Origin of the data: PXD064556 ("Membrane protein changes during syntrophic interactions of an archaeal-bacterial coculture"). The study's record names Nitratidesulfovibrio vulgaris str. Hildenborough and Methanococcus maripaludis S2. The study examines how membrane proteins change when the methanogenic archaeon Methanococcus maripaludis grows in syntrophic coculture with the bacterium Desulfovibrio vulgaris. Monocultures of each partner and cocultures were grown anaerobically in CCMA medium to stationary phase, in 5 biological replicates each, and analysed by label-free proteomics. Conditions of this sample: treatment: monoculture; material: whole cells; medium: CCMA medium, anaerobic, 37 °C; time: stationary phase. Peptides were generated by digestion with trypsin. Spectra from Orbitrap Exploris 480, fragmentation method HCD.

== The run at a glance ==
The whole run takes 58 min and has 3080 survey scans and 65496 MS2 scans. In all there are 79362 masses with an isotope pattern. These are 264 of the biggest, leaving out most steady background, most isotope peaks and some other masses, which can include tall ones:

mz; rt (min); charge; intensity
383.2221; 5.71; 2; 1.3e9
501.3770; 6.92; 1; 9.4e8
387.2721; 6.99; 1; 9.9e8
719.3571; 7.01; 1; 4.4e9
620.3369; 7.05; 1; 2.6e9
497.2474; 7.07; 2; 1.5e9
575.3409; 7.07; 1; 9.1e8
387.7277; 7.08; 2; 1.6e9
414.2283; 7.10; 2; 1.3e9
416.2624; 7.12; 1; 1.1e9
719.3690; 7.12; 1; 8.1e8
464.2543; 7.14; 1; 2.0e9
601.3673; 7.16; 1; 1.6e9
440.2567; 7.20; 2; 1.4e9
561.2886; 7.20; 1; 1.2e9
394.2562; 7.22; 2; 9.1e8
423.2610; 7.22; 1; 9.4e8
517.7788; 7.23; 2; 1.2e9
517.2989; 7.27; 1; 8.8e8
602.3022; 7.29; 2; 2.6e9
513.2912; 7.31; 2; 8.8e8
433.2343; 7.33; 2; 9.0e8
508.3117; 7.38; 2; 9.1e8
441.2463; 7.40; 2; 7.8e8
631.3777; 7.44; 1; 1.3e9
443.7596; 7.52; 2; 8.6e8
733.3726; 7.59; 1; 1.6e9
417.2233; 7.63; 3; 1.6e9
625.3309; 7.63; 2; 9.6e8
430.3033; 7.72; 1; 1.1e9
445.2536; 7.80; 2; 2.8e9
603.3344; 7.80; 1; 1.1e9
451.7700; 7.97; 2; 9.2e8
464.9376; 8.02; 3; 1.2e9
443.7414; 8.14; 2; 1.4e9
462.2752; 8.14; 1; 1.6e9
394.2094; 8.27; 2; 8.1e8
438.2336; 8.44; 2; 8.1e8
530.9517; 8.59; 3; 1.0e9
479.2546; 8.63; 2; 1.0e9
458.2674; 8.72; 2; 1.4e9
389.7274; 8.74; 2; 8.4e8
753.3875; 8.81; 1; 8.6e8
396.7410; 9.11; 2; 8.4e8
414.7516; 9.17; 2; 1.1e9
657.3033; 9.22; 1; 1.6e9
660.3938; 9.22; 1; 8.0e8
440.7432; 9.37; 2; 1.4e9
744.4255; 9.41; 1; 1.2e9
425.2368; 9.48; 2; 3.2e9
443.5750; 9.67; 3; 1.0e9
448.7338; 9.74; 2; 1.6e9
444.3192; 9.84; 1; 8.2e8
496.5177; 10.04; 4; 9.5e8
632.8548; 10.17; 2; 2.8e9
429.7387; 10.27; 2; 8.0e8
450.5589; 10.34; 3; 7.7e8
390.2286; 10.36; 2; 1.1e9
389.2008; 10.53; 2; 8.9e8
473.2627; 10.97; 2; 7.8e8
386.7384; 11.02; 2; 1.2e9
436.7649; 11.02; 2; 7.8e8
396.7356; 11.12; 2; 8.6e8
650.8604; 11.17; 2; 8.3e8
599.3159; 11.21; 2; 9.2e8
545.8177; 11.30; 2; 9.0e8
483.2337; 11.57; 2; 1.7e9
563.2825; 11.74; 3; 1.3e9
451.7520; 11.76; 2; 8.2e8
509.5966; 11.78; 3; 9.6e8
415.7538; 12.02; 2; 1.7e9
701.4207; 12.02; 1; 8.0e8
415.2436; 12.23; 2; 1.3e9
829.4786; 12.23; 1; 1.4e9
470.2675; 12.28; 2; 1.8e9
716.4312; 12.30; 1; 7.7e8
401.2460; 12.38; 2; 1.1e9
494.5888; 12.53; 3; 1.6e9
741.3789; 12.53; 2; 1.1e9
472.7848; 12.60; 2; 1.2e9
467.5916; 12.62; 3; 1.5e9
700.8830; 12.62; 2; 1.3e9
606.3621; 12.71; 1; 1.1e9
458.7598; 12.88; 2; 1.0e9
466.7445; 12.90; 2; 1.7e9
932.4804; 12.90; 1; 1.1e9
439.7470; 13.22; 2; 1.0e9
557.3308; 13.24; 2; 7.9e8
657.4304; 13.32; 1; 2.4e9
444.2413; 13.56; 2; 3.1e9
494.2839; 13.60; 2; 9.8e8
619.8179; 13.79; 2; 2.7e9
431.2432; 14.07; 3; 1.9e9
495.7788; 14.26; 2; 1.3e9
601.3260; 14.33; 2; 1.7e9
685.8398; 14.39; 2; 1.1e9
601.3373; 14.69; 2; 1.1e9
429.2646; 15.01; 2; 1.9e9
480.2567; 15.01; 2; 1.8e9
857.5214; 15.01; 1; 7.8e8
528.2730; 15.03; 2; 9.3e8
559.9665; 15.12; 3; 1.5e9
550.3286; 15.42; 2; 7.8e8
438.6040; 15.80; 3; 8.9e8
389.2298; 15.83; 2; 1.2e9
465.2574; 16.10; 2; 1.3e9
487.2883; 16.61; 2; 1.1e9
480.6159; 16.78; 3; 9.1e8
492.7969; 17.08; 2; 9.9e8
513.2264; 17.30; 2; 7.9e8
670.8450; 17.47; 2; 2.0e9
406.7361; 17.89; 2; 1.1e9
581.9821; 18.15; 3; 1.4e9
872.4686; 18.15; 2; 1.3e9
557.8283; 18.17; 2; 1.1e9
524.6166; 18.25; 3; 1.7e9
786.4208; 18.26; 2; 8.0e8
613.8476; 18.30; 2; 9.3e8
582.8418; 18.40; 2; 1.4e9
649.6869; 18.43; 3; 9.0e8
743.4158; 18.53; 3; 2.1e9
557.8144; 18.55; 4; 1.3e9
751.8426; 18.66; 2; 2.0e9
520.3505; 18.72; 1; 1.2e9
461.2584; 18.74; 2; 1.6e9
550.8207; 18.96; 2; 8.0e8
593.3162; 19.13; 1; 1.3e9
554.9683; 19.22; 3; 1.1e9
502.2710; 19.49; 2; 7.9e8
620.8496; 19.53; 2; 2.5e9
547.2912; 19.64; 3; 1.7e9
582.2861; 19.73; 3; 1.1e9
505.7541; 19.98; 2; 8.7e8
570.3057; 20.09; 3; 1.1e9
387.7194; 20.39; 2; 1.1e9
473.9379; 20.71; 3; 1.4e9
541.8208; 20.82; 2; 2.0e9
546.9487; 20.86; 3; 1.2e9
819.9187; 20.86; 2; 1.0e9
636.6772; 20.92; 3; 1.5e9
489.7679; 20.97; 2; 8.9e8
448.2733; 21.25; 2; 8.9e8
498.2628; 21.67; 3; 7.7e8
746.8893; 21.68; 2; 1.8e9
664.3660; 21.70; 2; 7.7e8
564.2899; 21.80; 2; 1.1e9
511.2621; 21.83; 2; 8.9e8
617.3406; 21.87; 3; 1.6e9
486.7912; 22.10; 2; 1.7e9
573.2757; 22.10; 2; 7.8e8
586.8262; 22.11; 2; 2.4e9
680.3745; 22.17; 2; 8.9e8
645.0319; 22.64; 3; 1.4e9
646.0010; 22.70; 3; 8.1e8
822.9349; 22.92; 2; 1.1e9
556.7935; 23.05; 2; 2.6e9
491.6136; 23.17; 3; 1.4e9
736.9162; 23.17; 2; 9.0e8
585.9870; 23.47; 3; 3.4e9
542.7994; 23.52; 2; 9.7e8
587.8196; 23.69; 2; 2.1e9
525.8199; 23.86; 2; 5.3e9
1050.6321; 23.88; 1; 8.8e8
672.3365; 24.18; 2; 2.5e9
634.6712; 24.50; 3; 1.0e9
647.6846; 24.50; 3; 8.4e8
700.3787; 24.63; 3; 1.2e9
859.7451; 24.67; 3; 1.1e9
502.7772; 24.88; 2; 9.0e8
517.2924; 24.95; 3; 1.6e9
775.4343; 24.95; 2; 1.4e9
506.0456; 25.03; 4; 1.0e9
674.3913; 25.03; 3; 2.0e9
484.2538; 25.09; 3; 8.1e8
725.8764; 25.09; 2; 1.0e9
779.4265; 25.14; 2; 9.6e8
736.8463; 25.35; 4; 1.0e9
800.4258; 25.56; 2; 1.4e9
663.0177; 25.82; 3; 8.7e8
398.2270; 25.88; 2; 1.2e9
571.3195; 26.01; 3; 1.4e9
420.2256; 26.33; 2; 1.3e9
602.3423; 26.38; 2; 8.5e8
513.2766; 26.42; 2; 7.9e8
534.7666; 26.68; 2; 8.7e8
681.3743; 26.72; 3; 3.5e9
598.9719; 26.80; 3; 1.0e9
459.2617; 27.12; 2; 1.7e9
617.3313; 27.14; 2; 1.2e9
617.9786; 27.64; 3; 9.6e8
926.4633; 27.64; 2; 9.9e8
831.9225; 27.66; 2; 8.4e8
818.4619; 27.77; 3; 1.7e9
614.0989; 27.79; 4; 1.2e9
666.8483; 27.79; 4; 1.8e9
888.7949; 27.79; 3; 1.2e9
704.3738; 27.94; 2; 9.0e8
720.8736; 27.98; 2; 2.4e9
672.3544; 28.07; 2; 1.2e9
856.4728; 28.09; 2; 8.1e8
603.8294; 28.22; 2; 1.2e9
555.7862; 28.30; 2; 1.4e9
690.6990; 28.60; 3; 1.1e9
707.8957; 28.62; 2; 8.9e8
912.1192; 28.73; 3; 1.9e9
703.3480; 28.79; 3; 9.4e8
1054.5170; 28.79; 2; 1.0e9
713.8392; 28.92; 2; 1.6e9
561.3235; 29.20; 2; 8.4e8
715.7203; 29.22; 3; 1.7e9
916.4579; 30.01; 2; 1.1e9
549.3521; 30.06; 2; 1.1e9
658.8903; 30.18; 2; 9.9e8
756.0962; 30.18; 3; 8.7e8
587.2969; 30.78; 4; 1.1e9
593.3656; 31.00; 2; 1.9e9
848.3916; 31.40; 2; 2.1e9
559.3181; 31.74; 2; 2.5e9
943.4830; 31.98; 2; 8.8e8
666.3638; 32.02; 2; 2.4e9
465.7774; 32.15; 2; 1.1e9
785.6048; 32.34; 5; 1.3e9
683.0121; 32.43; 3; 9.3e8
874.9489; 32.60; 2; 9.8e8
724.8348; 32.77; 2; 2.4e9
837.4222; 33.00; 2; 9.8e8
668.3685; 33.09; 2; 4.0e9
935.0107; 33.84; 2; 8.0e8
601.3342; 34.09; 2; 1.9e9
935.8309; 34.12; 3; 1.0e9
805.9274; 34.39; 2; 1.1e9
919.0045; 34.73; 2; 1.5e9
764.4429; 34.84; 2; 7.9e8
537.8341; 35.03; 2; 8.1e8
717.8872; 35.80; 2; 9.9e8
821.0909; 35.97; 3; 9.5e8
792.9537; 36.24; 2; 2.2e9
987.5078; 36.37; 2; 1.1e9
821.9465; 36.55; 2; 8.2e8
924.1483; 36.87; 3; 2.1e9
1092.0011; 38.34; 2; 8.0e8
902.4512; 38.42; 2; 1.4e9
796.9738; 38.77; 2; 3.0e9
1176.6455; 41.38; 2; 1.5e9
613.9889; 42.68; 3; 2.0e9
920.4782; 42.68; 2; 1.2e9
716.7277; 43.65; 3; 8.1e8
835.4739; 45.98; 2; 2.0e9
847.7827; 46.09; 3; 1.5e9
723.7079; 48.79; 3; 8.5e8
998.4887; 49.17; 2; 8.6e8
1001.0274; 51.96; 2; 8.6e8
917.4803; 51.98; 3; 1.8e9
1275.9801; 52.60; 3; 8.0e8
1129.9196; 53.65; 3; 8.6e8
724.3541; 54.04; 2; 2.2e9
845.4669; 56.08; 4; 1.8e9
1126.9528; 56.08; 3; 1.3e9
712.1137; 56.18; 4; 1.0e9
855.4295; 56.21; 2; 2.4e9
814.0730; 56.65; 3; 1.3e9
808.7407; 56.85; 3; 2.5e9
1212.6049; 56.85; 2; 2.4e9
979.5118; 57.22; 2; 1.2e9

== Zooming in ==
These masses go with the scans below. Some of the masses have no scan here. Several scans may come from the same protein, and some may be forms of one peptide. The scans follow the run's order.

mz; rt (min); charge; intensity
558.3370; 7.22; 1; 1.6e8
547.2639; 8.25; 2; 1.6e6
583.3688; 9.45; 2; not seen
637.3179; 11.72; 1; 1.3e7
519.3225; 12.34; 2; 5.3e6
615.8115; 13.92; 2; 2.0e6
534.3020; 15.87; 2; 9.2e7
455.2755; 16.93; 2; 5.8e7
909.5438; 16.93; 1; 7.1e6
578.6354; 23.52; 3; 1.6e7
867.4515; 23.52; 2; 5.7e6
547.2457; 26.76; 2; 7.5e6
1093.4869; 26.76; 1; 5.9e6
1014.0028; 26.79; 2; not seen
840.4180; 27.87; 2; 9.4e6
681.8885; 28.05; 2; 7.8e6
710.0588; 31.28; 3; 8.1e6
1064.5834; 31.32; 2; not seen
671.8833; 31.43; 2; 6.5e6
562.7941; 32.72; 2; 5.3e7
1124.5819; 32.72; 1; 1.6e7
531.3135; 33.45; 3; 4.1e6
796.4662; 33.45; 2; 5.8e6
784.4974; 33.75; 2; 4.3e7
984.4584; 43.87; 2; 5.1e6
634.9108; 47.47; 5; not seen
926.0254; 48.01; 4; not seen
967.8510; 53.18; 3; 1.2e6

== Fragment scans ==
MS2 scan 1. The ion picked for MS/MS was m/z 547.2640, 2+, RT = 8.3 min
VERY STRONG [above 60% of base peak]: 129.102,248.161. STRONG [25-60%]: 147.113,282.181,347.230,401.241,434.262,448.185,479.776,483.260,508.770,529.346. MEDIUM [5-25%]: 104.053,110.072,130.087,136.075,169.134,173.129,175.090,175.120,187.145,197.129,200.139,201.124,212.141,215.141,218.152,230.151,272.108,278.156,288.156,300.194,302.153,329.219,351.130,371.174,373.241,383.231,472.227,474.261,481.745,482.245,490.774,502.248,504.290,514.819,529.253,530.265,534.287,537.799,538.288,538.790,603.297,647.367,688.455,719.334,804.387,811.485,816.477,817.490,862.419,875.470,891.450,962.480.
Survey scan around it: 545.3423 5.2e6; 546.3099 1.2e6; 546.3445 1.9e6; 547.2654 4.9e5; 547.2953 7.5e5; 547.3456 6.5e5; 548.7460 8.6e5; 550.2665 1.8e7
Peptide candidates:
1) MADEIGKSDK | favoured, 80%
Protein: histidine kinase (MMP1120, Q6LY71), if the peptide is right
What each peak is:
mz,ion
104.053,imm. M
129.102,y1-H2O
130.087,y1-NH3
147.113,y1
175.090,a2
481.745,y9 2+
482.245,y9 2+ M+1
534.287,y5
647.367,y6
891.450,y8
962.480,y9

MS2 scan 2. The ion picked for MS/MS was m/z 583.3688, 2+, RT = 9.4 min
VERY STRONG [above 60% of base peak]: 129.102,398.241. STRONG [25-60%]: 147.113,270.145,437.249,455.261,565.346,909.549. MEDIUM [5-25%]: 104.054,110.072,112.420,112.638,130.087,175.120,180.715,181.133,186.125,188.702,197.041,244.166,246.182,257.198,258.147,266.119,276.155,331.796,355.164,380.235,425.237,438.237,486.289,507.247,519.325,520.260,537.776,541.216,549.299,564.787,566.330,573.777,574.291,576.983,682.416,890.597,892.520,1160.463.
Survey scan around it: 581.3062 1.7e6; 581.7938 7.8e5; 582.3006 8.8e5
Peptide candidates:
1) KKQVVPPLEK | secure, 99%
Protein: inorganic diphosphatase (ppaC, Q6M0Q0)
What each peak is:
mz,ion
129.102,y1-H2O
130.087,y1-NH3
147.113,y1
257.198,b2
258.147,y2-H2O
276.155,y2
486.289,y4
519.325,y9 2+
682.416,y6
890.597,b8
892.520,y8-NH3
909.549,y8

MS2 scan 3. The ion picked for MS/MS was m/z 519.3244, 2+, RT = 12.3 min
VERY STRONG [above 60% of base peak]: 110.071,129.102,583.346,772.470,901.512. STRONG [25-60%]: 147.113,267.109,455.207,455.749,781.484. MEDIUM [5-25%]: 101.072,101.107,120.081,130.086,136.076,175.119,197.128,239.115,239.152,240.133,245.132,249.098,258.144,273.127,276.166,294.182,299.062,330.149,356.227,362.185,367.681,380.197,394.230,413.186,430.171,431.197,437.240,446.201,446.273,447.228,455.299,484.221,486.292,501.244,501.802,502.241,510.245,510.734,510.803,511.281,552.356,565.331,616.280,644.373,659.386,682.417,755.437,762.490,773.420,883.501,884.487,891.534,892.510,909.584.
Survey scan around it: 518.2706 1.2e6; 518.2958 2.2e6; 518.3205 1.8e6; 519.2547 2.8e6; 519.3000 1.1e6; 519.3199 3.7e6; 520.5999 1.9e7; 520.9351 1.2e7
Relative to scan 2, the neutral mass is about 128.09 Da lighter. The peaks in common include scan 2's y1, y4 and y6. Shifted by that mass: scan 2's b8 to 762.490 (b7 here).
Peptide candidates:
1) KQVVPPLEK | secure, 99%
Protein: inorganic diphosphatase (ppaC, Q6M0Q0)
What each peak is:
mz,ion
101.072,imm. Q
101.107,a1
129.102,y1-H2O
130.086,y1-NH3
147.113,y1
239.152,b2-H2O
240.133,b2-NH3
258.144,y2-H2O
294.182,VPP internal
356.227,b3
437.240,PPLE internal
446.273,b8 2+
455.299,b4
486.292,y4
510.803,prec-NH3 2+
552.356,b5
565.331,y5-H2O
583.346,y5
682.417,y6
762.490,b7
781.484,y7
891.534,b8
892.510,y8-NH3

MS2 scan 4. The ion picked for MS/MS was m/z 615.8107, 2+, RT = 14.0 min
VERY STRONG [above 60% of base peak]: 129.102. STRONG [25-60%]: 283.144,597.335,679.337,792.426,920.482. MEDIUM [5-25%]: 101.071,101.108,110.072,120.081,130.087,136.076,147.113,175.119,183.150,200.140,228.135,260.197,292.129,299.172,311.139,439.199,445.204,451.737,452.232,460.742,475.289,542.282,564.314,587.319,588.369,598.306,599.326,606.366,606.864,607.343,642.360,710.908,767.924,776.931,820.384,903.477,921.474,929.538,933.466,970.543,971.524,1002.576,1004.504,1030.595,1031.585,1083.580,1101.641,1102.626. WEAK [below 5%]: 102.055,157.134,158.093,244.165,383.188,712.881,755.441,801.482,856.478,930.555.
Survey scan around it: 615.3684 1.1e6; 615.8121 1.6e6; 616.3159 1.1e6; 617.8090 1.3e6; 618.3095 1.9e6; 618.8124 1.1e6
Peptide candidates:
1) FYQIDSSSKR | secure, 99%
Protein: histidine kinase (MMP1120, Q6LY71)
What each peak is:
mz,ion
101.071,imm. Q
101.108,imm. K
120.081,imm. F
136.076,imm. Y
158.093,y1-NH3
175.119,y1
283.144,a2
311.139,b2
439.199,b3
451.737,y8-H2O 2+
452.232,y8-NH3 2+
460.742,y8 2+
542.282,y9 2+
564.314,y5
679.337,y6
792.426,y7
920.482,y8

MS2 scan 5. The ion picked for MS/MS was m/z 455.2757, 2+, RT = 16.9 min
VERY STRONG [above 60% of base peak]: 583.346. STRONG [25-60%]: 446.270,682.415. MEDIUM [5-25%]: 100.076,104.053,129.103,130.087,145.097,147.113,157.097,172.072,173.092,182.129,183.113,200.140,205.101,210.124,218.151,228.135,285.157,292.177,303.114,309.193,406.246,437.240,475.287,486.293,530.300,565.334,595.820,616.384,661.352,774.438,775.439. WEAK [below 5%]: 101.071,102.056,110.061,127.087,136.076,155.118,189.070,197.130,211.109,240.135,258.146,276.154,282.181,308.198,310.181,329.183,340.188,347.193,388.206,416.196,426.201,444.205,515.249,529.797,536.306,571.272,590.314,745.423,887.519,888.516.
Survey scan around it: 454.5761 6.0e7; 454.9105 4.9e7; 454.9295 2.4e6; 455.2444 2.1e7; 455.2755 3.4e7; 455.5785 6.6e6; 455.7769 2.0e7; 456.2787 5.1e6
Relative to scan 3, the neutral mass is about 128.10 Da lighter. Shared peaks include that scan's y1, y4, y5 and y6. Shifted by that mass: that scan's b3 to 228.135 (b2 here).
Peptide candidates:
1) QVVPPLEK | secure, 99%
Protein: inorganic diphosphatase (ppaC, Q6M0Q0)
What each peak is:
mz,ion
101.071,a1
102.056,imm. E
129.103,y1-H2O
130.087,y1-NH3
147.113,y1
197.130,VP internal
200.140,a2
210.124,b2-H2O
211.109,b2-NH3
228.135,b2
258.146,y2-H2O
276.154,y2
292.177,y5 2+
308.198,PPL internal
309.193,b3-H2O
310.181,b3-NH3
340.188,PLE internal
406.246,b4-H2O
437.240,PPLE internal
446.270,prec-H2O 2+
486.293,y4
565.334,y5-H2O
583.346,y5
616.384,b6-H2O
682.415,y6
745.423,b7-H2O
Probable second peptide in the scan: ATMGNLIADKEAK [z=3] - b2 173.092, y2 218.151, y3 347.193, y4 475.287, y5 590.314, y6 661.352, y7 774.438, y8 887.519

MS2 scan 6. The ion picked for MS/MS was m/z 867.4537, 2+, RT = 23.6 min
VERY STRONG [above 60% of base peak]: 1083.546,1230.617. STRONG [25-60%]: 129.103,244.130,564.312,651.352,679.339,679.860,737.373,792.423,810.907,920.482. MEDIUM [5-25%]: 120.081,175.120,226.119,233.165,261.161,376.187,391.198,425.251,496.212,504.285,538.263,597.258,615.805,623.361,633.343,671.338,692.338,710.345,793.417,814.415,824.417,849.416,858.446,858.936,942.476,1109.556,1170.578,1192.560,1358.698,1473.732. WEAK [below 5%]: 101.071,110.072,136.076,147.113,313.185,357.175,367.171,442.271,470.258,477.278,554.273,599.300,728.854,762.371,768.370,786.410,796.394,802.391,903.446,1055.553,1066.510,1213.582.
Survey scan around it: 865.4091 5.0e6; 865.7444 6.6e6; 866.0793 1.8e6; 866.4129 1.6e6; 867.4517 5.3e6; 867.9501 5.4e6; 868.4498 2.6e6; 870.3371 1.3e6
Against scan 4, the neutral mass is about 503.29 Da heavier. Shared peaks include scan 4's y1, y5, y6, y7 and y8. Shifted by that mass: scan 4's b2 to 814.415 (b6 here), b3 to 942.476 (b7 here).
Peptide candidates:
1) IFDKFYQIDSSSKR | secure, 99%
Protein: histidine kinase (MMP1120, Q6LY71)
What each peak is:
mz,ion
101.071,imm. Q
120.081,imm. F
136.076,imm. Y
175.120,y1
233.165,a2
244.130,DK internal
261.161,b2
357.175,QID internal
376.187,b3
391.198,FDK internal
477.278,y4
504.285,b4
564.312,y5
615.805,y10 2+
623.361,a5
633.343,b5-H2O
651.352,b5
679.339,y6
679.860,y11 2+
728.854,y12-NH3 2+
737.373,y12 2+
792.423,y7
802.391,y13-NH3 2+
810.907,y13 2+
814.415,b6
858.446,prec-H2O 2+
858.936,prec-NH3 2+
920.482,y8
942.476,b7
1055.553,b8
1066.510,y9-NH3
1083.546,y9
1170.578,b9
1213.582,y10-NH3
1230.617,y10
1358.698,y11
1473.732,y12

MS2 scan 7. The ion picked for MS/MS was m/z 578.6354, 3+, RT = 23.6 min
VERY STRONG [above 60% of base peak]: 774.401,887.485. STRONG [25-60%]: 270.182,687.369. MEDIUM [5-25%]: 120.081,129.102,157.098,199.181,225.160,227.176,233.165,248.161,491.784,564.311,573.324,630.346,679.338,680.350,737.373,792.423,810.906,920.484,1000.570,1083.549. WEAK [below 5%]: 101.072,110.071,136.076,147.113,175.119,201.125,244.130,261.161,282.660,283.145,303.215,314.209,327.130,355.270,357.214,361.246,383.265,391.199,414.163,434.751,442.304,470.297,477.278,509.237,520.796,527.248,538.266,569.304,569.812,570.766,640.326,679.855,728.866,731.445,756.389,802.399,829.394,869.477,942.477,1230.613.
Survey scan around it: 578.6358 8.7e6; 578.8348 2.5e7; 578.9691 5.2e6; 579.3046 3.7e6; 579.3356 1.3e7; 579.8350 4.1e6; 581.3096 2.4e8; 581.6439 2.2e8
The same neutral mass as scan 6, in a different charge state and at about the same time. Shared peaks include scan 6's y6, y7, y8, y9, y10, y11 2+, y12 2+ and y13 2+.
Peptide candidates:
1) IFDKFYQIDSSSKR | secure, 99%
Protein: histidine kinase (MMP1120, Q6LY71)
What each peak is:
mz,ion
101.072,imm. Q
120.081,imm. F
136.076,imm. Y
175.119,y1
233.165,a2
244.130,b4-NH3 2+
261.161,b2
282.660,y5 2+
303.215,y2
391.199,FDK internal
477.278,y4
538.266,FDKF internal
564.311,y5
679.338,y6
679.855,y11 2+
728.866,y12-NH3 2+
737.373,y12 2+
792.423,y7
802.399,y13-NH3 2+
810.906,y13 2+
920.484,y8
942.477,b7
1083.549,y9
1230.613,y10
Probable second peptide in the scan: GVILSGGPDITK [z=2] - y1 147.113, b2 157.098, y2 248.161, b3 270.182, y3 361.246, b4 383.265, b5 470.297, y5 573.324, y6 630.346, y7 687.369, y8 774.401, y9 887.485, y10 1000.570

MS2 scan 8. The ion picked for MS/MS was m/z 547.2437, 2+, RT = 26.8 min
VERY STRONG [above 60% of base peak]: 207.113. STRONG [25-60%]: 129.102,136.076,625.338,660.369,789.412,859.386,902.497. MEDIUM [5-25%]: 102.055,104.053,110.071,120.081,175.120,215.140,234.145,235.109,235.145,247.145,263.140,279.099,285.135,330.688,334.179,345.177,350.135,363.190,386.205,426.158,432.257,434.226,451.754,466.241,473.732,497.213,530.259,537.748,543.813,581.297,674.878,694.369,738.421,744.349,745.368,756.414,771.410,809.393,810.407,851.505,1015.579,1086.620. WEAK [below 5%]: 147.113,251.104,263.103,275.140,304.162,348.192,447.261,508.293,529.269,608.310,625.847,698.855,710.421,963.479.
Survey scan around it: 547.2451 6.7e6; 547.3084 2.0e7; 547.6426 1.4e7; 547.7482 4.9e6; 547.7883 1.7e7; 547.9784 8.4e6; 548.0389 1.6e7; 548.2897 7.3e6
Peptide candidates:
1) SFDYFAESK | probable, 90%
Protein: histidine kinase (MMP1120, Q6LY71)
What each peak is:
mz,ion
102.055,imm. E
120.081,imm. F
129.102,y1-H2O
136.076,imm. Y
147.113,y1
207.113,a2
234.145,y2
235.109,b2
345.177,y3-H2O
350.135,b3
363.190,y3
434.226,y4
581.297,y5
744.349,y6
859.386,y7
Probable second peptide in the scan: KYVYALLEIDKER [z=3] - y1 175.120, y2 304.162, y3 432.257, b5 625.338, y5 660.369, b6 738.421, y6 789.412, b7 851.505, y7 902.497, y8 1015.579, y9 1086.620

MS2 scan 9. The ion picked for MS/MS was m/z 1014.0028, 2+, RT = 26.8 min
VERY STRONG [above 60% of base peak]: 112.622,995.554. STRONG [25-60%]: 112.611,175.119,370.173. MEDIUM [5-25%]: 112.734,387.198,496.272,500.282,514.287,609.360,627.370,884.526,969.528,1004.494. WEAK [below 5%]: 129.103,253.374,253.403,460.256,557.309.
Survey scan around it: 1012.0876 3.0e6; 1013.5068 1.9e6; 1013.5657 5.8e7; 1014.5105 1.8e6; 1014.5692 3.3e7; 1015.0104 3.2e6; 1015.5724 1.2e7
Peptide candidates: no confident match

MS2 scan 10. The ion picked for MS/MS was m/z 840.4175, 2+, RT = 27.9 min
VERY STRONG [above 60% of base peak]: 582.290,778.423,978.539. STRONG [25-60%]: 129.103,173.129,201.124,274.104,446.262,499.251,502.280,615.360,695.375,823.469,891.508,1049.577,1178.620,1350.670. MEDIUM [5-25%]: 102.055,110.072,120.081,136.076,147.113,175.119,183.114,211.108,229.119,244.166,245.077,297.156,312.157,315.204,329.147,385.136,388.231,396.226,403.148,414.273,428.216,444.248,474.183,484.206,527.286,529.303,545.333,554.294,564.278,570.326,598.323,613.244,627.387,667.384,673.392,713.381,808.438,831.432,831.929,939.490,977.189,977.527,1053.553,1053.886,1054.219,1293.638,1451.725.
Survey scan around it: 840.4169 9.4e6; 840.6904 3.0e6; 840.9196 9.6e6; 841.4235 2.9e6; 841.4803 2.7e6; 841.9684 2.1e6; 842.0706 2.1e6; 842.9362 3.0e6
Peptide candidates:
1) EVTGDEASIYLNNVR | secure, 99%
Protein: histidine kinase (MMP1120, Q6LY71)
What each peak is:
mz,ion
102.055,a1
136.076,imm. Y
175.119,y1
201.124,a2
211.108,b2-H2O
229.119,b2
245.077,DE internal
274.104,TGD internal
312.157,b3-H2O
388.231,y3
403.148,TGDE internal
446.262,y7 2+
484.206,b5-H2O
502.280,y4
613.244,b6-H2O
615.360,y5
778.423,y6
891.508,y7
978.539,y8
1049.577,y9
1178.620,y10
1293.638,y11
1350.670,y12
1451.725,y13

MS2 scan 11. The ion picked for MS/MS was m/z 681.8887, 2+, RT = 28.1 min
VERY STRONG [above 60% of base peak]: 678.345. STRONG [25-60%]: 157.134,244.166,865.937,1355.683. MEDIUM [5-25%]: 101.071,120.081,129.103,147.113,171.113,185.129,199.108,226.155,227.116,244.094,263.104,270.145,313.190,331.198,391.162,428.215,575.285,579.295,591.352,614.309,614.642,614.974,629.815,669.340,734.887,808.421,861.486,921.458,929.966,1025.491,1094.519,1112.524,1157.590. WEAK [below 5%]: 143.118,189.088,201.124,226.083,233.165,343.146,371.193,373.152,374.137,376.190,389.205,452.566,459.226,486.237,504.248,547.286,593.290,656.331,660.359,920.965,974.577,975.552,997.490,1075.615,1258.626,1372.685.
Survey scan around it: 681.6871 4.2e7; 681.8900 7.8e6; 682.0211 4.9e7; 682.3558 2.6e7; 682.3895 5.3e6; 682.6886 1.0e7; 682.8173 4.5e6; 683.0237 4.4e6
Peptide candidates:
1) STVTINGVPYLAK | probable, 90%
Protein: histidine kinase (MMP1120, Q6LY71)
What each peak is:
mz,ion
129.103,y1-H2O
147.113,y1
189.088,b2
201.124,y2-NH3
270.145,b3-H2O
371.193,b4-H2O
389.205,b4
591.352,y5
656.331,b7-NH3
861.486,y8
974.577,y9
1075.615,y10
Probable second peptide in the scan: AIQDFIPTPERDETVSPK [z=3] - b2 185.129, y2 244.166, b3 313.190, y3 331.198, b4 428.215, b5 575.285, y6 660.359, y10 1157.590, y11 1258.626, y12 1355.683

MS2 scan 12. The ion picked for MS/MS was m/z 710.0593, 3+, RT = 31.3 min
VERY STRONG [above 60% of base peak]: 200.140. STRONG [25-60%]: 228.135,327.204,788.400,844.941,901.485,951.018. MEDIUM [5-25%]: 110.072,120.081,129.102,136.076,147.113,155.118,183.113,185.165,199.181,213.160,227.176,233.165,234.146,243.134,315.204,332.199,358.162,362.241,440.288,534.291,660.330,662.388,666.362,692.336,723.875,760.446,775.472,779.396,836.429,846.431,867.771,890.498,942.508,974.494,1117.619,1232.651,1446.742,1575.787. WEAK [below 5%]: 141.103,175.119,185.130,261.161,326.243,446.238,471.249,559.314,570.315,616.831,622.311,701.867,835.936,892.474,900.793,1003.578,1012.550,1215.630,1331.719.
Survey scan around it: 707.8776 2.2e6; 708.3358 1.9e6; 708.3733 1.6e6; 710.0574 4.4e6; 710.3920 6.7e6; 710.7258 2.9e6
Peptide candidates:
1) NIVLLEDVDNLDIKGDKSK | secure, 99%
Protein: histidine kinase (MMP1120, Q6LY71)
What each peak is:
mz,ion
129.102,y1-H2O
147.113,y1
185.165,IV-CO internal
199.181,LL-CO internal
200.140,a2
213.160,IV internal
227.176,LL internal
228.135,b2
234.146,y2
243.134,LE internal
326.243,IVL internal
327.204,b3
358.162,LED internal
362.241,y3
440.288,b4
471.249,LLED internal
534.291,y5
559.314,y10 2+
616.831,y11 2+
662.388,y6
666.362,y12 2+
723.875,y13 2+
775.472,y7
779.396,y14-H2O 2+
788.400,y14 2+
835.936,y15-H2O 2+
836.429,y15-NH3 2+
844.941,y15 2+
890.498,y8
892.474,y16-H2O 2+
901.485,y16 2+
942.508,y17-NH3 2+
951.018,y17 2+
1003.578,y9
1117.619,y10
1215.630,y11-NH3
1232.651,y11
1331.719,y12
1446.742,y13
1575.787,y14

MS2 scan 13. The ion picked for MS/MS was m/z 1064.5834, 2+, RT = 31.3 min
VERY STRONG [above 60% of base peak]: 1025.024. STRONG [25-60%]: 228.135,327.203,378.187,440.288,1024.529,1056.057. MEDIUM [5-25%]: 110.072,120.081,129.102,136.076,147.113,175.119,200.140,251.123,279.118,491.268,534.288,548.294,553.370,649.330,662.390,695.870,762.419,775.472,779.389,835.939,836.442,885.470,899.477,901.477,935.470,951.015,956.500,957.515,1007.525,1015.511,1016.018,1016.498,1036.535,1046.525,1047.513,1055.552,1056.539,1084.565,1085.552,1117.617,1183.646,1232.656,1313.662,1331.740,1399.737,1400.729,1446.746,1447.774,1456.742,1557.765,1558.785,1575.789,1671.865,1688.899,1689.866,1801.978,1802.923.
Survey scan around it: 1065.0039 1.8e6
Same neutral mass as scan 12, at another charge and at about the same time. Recurring here: that scan's y7, y10, y11, y12, y13, y14, y16 2+ and y17 2+.
Peptide candidates:
1) NIVLLEDVDNLDIKGDKSK | secure, 99%
Protein: histidine kinase (MMP1120, Q6LY71)
What each peak is:
mz,ion
129.102,y1-H2O
147.113,y1
200.140,a2
228.135,b2
327.203,b3
440.288,b4
534.288,y5
553.370,b5
662.390,y6
775.472,y7
779.389,y14-H2O 2+
835.939,y15-H2O 2+
836.442,y15-H2O 2+ M+1
901.477,y16 2+
951.015,y17 2+
1056.057,prec-NH3 2+
1117.617,y10
1232.656,y11
1331.740,y12
1446.746,y13
1557.765,y14-H2O
1558.785,y14-NH3
1575.789,y14
1671.865,y15-NH3
1688.899,y15
1801.978,y16

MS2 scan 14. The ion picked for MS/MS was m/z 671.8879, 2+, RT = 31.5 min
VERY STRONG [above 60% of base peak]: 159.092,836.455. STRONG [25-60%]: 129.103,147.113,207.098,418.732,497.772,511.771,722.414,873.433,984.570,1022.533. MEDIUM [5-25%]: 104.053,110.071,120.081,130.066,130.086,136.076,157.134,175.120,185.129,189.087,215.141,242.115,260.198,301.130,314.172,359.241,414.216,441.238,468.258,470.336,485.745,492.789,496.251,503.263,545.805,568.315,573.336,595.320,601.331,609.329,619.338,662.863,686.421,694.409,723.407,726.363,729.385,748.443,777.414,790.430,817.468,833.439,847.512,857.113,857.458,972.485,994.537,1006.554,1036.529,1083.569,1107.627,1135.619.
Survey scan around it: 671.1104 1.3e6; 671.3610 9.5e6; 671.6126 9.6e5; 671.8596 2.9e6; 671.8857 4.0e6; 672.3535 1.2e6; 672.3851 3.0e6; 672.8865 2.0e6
Peptide candidates:
1) GTTVHVMFPLIK | secure, 99%
Protein: histidine kinase (MMP1120, Q6LY71)
What each peak is:
mz,ion
104.053,imm. M
110.071,imm. H
120.081,imm. F
129.103,y1-H2O
130.086,y1-NH3
147.113,y1
242.115,b3-H2O
260.198,y2
468.258,a5
470.336,y4
485.745,b9 2+
492.789,y8 2+
496.251,b5
595.320,b6
726.363,b7
748.443,y6
847.512,y7
873.433,b8
984.570,y8
1083.569,b10

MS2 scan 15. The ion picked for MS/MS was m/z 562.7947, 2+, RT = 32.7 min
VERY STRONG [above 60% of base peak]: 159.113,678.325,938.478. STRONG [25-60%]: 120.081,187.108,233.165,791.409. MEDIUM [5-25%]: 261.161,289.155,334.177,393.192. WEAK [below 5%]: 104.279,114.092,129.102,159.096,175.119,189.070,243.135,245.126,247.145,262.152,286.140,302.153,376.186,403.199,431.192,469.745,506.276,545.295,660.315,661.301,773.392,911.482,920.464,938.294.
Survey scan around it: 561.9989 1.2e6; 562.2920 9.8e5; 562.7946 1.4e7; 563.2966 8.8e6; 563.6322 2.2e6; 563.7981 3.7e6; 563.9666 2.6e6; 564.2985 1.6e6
Peptide candidates:
1) SVFIDGLMSR | secure, 99%
Protein: inorganic diphosphatase (ppaC, Q6M0Q0)
What each peak is:
mz,ion
120.081,imm. F
159.113,a2
175.119,y1
187.108,b2
233.165,FI-CO internal
245.126,y2-NH3
247.145,VF internal
261.161,FI internal
262.152,y2
286.140,IDG internal
302.153,GLM internal
334.177,b3
376.186,FID internal
393.192,y3
469.745,y8 2+
506.276,y4
660.315,y6-H2O
661.301,y6-NH3
678.325,y6
773.392,y7-H2O
791.409,y7
920.464,y8-H2O
938.478,y8

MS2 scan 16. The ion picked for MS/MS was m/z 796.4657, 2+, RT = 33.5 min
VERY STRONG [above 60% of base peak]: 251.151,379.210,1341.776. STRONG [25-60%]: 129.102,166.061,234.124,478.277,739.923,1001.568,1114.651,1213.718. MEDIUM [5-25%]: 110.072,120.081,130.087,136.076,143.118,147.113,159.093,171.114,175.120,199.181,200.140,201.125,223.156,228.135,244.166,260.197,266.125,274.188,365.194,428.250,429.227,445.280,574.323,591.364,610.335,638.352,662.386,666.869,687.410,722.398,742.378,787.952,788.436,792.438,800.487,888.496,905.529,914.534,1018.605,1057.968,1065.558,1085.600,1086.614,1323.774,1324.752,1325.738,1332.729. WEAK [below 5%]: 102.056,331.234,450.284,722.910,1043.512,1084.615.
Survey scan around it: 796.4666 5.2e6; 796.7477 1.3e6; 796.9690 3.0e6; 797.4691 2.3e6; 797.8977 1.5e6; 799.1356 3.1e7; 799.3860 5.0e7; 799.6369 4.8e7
Peptide candidates:
1) IHQVLSNLIENAIK | secure, 99%
Protein: histidine kinase (MMP1120, Q6LY71)
What each peak is:
mz,ion
102.056,imm. E
110.072,imm. H
129.102,y1-H2O
130.087,y1-NH3
147.113,y1
200.140,QV-CO internal
201.125,LS internal
223.156,a2
228.135,QV internal
251.151,b2
260.197,y2
266.125,HQ internal
331.234,y3
365.194,HQV internal
379.210,b3
428.250,y4-NH3
445.280,y4
450.284,a4
478.277,b4
574.323,y5
591.364,b5
662.386,y12-H2O 2+
666.869,b12 2+
687.410,y6
739.923,y13 2+
787.952,prec-NH3 2+
792.438,b7
800.487,y7
888.496,b8-NH3
905.529,b8
914.534,y8
1001.568,y9
1018.605,b9
1114.651,y10
1213.718,y11
1323.774,y12-H2O
1324.752,y12-NH3
1332.729,b12
1341.776,y12

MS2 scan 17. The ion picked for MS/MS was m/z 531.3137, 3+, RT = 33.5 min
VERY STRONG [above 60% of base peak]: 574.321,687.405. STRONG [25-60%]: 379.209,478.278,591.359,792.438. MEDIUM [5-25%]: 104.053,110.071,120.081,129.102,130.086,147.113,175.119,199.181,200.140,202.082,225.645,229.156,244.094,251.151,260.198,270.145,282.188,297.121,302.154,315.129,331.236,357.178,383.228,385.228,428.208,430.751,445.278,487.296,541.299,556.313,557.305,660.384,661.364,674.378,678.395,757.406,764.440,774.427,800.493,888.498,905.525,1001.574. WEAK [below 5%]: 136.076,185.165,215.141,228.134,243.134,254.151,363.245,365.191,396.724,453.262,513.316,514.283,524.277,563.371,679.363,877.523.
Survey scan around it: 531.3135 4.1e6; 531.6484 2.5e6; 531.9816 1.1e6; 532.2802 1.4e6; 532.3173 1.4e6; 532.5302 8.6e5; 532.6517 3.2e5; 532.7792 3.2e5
Same neutral mass as scan 16, at another charge and at about the same time. Recurring here: that scan's y1, y2, y3, y4, y5, y6, y7 and y9.
Peptide candidates:
1) IHQVLSNLIENAIK | secure, 99%
Protein: histidine kinase (MMP1120, Q6LY71)
What each peak is:
mz,ion
110.071,imm. H
129.102,y1-H2O
130.086,y1-NH3
147.113,y1
200.140,QV-CO internal
202.082,SN internal
215.141,IE-CO internal
228.134,QV internal
243.134,IE internal
244.094,EN internal
251.151,b2
260.198,y2
297.121,ENA-H2O internal
315.129,ENA internal
331.236,y3
357.178,IEN internal
365.191,HQV internal
379.209,b3
396.724,b7 2+
445.278,y4
453.262,b8 2+
478.278,b4
556.313,y5-H2O
563.371,a5
574.321,y5
591.359,b5
660.384,b6-H2O
661.364,b6-NH3
678.395,b6
687.405,y6
764.440,a7
774.427,b7-H2O
792.438,b7
800.493,y7
877.523,a8
888.498,b8-NH3
905.525,b8
1001.574,y9

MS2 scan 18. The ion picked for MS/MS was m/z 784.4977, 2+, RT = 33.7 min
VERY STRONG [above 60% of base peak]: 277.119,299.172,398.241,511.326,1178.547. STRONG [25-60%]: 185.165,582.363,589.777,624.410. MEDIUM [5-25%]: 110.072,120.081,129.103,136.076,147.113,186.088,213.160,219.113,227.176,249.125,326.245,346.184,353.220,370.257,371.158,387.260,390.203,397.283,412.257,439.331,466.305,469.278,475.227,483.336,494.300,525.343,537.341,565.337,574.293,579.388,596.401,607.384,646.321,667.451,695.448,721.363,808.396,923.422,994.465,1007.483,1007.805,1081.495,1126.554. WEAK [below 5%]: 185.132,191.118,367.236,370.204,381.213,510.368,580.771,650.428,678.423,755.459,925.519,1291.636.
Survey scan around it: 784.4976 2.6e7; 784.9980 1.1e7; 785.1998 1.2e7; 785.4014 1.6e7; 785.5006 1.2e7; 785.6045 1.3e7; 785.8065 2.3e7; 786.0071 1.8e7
Peptide candidates: unassigned

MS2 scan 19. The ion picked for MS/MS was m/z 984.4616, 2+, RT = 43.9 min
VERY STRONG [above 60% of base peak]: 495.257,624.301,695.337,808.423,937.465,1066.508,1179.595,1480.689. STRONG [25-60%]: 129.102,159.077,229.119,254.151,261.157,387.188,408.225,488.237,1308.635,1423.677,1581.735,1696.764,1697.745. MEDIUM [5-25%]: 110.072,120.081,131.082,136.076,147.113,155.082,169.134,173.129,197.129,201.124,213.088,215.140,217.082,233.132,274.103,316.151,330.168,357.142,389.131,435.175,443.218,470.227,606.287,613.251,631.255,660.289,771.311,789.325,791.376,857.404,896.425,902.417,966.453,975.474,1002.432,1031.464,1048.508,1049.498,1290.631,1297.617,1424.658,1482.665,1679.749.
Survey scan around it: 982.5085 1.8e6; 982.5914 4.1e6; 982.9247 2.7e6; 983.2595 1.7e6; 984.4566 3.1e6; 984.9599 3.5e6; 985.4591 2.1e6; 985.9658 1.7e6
Peptide candidates:
1) ASIDTGDELEELAESFNK | secure, 99%
Protein: histidine kinase (MMP1120, Q6LY71)
What each peak is:
mz,ion
120.081,imm. F
129.102,y1-H2O
131.082,a2
147.113,y1
159.077,b2
173.129,SI-CO internal
201.124,SI internal
217.082,DT internal
229.119,ID internal
254.151,b3-H2O
261.157,y2
274.103,DTG internal
316.151,SID internal
330.168,IDT internal
387.188,b4
389.131,DTGD internal
408.225,y3
443.218,EELA internal
470.227,b5-H2O
488.237,b5
495.257,y4
606.287,y5-H2O
624.301,y5
660.289,b7
695.337,y6
771.311,b8-H2O
789.325,b8
791.376,y14 2+
808.423,y7
896.425,y16-H2O 2+
902.417,b9
937.465,y8
1031.464,b10
1048.508,y9-H2O
1066.508,y9
1179.595,y10
1290.631,y11-H2O
1308.635,y11
1423.677,y12
1480.689,y13
1581.735,y14
1679.749,y15-NH3
1696.764,y15

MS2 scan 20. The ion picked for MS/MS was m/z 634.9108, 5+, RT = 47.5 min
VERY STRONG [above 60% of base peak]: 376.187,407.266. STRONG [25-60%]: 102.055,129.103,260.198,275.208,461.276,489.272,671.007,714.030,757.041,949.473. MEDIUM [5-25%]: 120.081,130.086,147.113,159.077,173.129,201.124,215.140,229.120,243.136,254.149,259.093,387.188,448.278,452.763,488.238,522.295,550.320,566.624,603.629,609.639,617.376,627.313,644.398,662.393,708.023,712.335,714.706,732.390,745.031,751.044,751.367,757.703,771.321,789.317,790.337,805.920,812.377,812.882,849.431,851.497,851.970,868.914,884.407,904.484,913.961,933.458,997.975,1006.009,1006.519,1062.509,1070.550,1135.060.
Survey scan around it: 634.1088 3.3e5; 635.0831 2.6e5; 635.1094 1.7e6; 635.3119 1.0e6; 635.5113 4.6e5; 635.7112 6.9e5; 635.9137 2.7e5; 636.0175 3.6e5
Relative to scan 19, the neutral mass is about 1202.61 Da heavier. The peaks in common include that scan's b2, b4, b5, b8 and y1.
Peptide candidates:
1) ASIDTGDELEELAESFNKMADEIGKSDKK | secure, 99%
Protein: histidine kinase (MMP1120, Q6LY71)
What each peak is:
mz,ion
102.055,imm. E
120.081,imm. F
129.103,y1-H2O
130.086,y1-NH3
147.113,y1
159.077,b2
254.149,b3-H2O
275.208,y2
387.188,b4
452.763,y8 2+
488.238,b5
566.624,y15 3+
609.639,y16 3+
662.393,y6
671.007,y18 3+
714.030,y19 3+
732.390,y13 2+
757.041,y20 3+
771.321,b8-H2O
789.317,b8
805.920,y14 2+
849.431,y15 2+
884.407,b9-H2O
913.961,y16 2+
949.473,y17 2+
1006.009,y18 2+
1006.519,y18 2+ M+1
1070.550,y19 2+
1135.060,y20 2+

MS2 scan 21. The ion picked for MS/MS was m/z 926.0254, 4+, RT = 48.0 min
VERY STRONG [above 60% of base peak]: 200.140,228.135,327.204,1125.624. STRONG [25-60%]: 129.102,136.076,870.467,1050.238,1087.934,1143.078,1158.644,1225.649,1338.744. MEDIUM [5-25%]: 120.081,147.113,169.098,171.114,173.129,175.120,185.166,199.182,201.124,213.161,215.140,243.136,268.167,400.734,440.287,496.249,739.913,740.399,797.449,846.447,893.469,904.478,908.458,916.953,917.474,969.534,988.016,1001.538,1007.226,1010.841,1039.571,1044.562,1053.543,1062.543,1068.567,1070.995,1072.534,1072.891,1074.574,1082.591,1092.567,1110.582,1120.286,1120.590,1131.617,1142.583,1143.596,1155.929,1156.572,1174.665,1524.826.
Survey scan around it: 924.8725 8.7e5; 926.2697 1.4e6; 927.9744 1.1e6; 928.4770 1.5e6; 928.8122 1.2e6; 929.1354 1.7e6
Against scan 12, the neutral mass is about 1572.92 Da heavier. Recurring here: scan 12's b2, b3, b4 and y1.
Peptide candidates:
1) NIVLLEDVDNLDIKGDKSKIHQVLSNLIENAIK | probable, 90%
Protein: histidine kinase (MMP1120, Q6LY71)
What each peak is:
mz,ion
129.102,y1-H2O
147.113,y1
200.140,a2
228.135,b2
327.204,b3
440.287,b4
739.913,y13 2+
797.449,b7
1007.226,y27 3+
1050.238,y28 3+
1087.934,y29 3+
1125.624,y30 3+
1158.644,y31 3+

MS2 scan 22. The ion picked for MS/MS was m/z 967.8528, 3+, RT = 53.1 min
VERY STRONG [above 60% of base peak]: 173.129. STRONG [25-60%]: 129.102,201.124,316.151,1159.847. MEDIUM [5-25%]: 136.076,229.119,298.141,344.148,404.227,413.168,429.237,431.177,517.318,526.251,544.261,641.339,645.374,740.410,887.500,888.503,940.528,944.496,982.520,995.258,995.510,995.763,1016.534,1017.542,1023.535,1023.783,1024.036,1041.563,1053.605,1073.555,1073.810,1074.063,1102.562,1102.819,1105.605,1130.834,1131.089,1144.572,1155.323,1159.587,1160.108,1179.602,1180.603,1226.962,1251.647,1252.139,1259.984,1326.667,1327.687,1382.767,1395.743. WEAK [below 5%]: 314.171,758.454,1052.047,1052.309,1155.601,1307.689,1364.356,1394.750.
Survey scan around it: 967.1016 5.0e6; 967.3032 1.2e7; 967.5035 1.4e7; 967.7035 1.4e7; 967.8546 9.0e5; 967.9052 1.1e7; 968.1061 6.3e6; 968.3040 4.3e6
Peptide candidates:
1) TSFDELKEVDNLKSEILSIVSHELR | probable, 90%
Protein: histidine kinase (MMP1120, Q6LY71)
What each peak is:
mz,ion
641.339,y5
740.410,y6
940.528,y8
1053.605,y9
1131.089,b20 2+
1307.689,b23 2+
1382.767,y12

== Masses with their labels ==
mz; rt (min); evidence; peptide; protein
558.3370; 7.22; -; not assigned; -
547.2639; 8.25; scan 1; MADEIGKSDK (uncertain); histidine kinase (Q6LY71), if the peptide is right
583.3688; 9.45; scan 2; KKQVVPPLEK; ppaC
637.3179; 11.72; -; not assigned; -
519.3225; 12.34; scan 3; KQVVPPLEK; ppaC
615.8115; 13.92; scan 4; FYQIDSSSKR; histidine kinase (Q6LY71)
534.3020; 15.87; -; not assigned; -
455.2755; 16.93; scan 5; QVVPPLEK; ppaC
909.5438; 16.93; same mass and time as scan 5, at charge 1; QVVPPLEK; ppaC
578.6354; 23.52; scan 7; IFDKFYQIDSSSKR; histidine kinase (Q6LY71)
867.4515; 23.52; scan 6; IFDKFYQIDSSSKR; histidine kinase (Q6LY71)
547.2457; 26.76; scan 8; SFDYFAESK; histidine kinase (Q6LY71)
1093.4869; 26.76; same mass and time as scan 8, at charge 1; SFDYFAESK; histidine kinase (Q6LY71)
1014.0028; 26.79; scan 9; not assigned; -
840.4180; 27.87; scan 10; EVTGDEASIYLNNVR; histidine kinase (Q6LY71)
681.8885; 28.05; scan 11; STVTINGVPYLAK; histidine kinase (Q6LY71)
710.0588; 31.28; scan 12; NIVLLEDVDNLDIKGDKSK; histidine kinase (Q6LY71)
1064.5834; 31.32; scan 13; NIVLLEDVDNLDIKGDKSK; histidine kinase (Q6LY71)
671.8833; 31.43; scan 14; GTTVHVMFPLIK; histidine kinase (Q6LY71)
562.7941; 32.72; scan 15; SVFIDGLMSR; ppaC
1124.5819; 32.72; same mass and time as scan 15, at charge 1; SVFIDGLMSR; ppaC
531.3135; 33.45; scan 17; IHQVLSNLIENAIK; histidine kinase (Q6LY71)
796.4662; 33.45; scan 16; IHQVLSNLIENAIK; histidine kinase (Q6LY71)
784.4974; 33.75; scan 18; not assigned; -
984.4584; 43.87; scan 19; ASIDTGDELEELAESFNK; histidine kinase (Q6LY71)
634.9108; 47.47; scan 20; ASIDTGDELEELAESFNKMADEIGKSDKK; histidine kinase (Q6LY71)
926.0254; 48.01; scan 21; NIVLLEDVDNLDIKGDKSKIHQVLSNLIENAIK; histidine kinase (Q6LY71)
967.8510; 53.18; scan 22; TSFDELKEVDNLKSEILSIVSHELR; histidine kinase (Q6LY71)

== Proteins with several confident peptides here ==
- Scans 2, 3, 5 and 15: 4 peptides of inorganic diphosphatase (ppaC, Q6M0Q0). These scans cover residues 284-303 of its 307 residues.
- Scans 4, 6, 7, 8, 10, 11, 12, 13, 14, 16, 17, 19, 20, 21 and 22: 12 peptides of histidine kinase (MMP1120, Q6LY71). These scans cover residues 202-216, 249-261, 341-369, 379-403, 479-520, 558-571 and 603-614 of its 614 residues. Scan 1 may belong here too.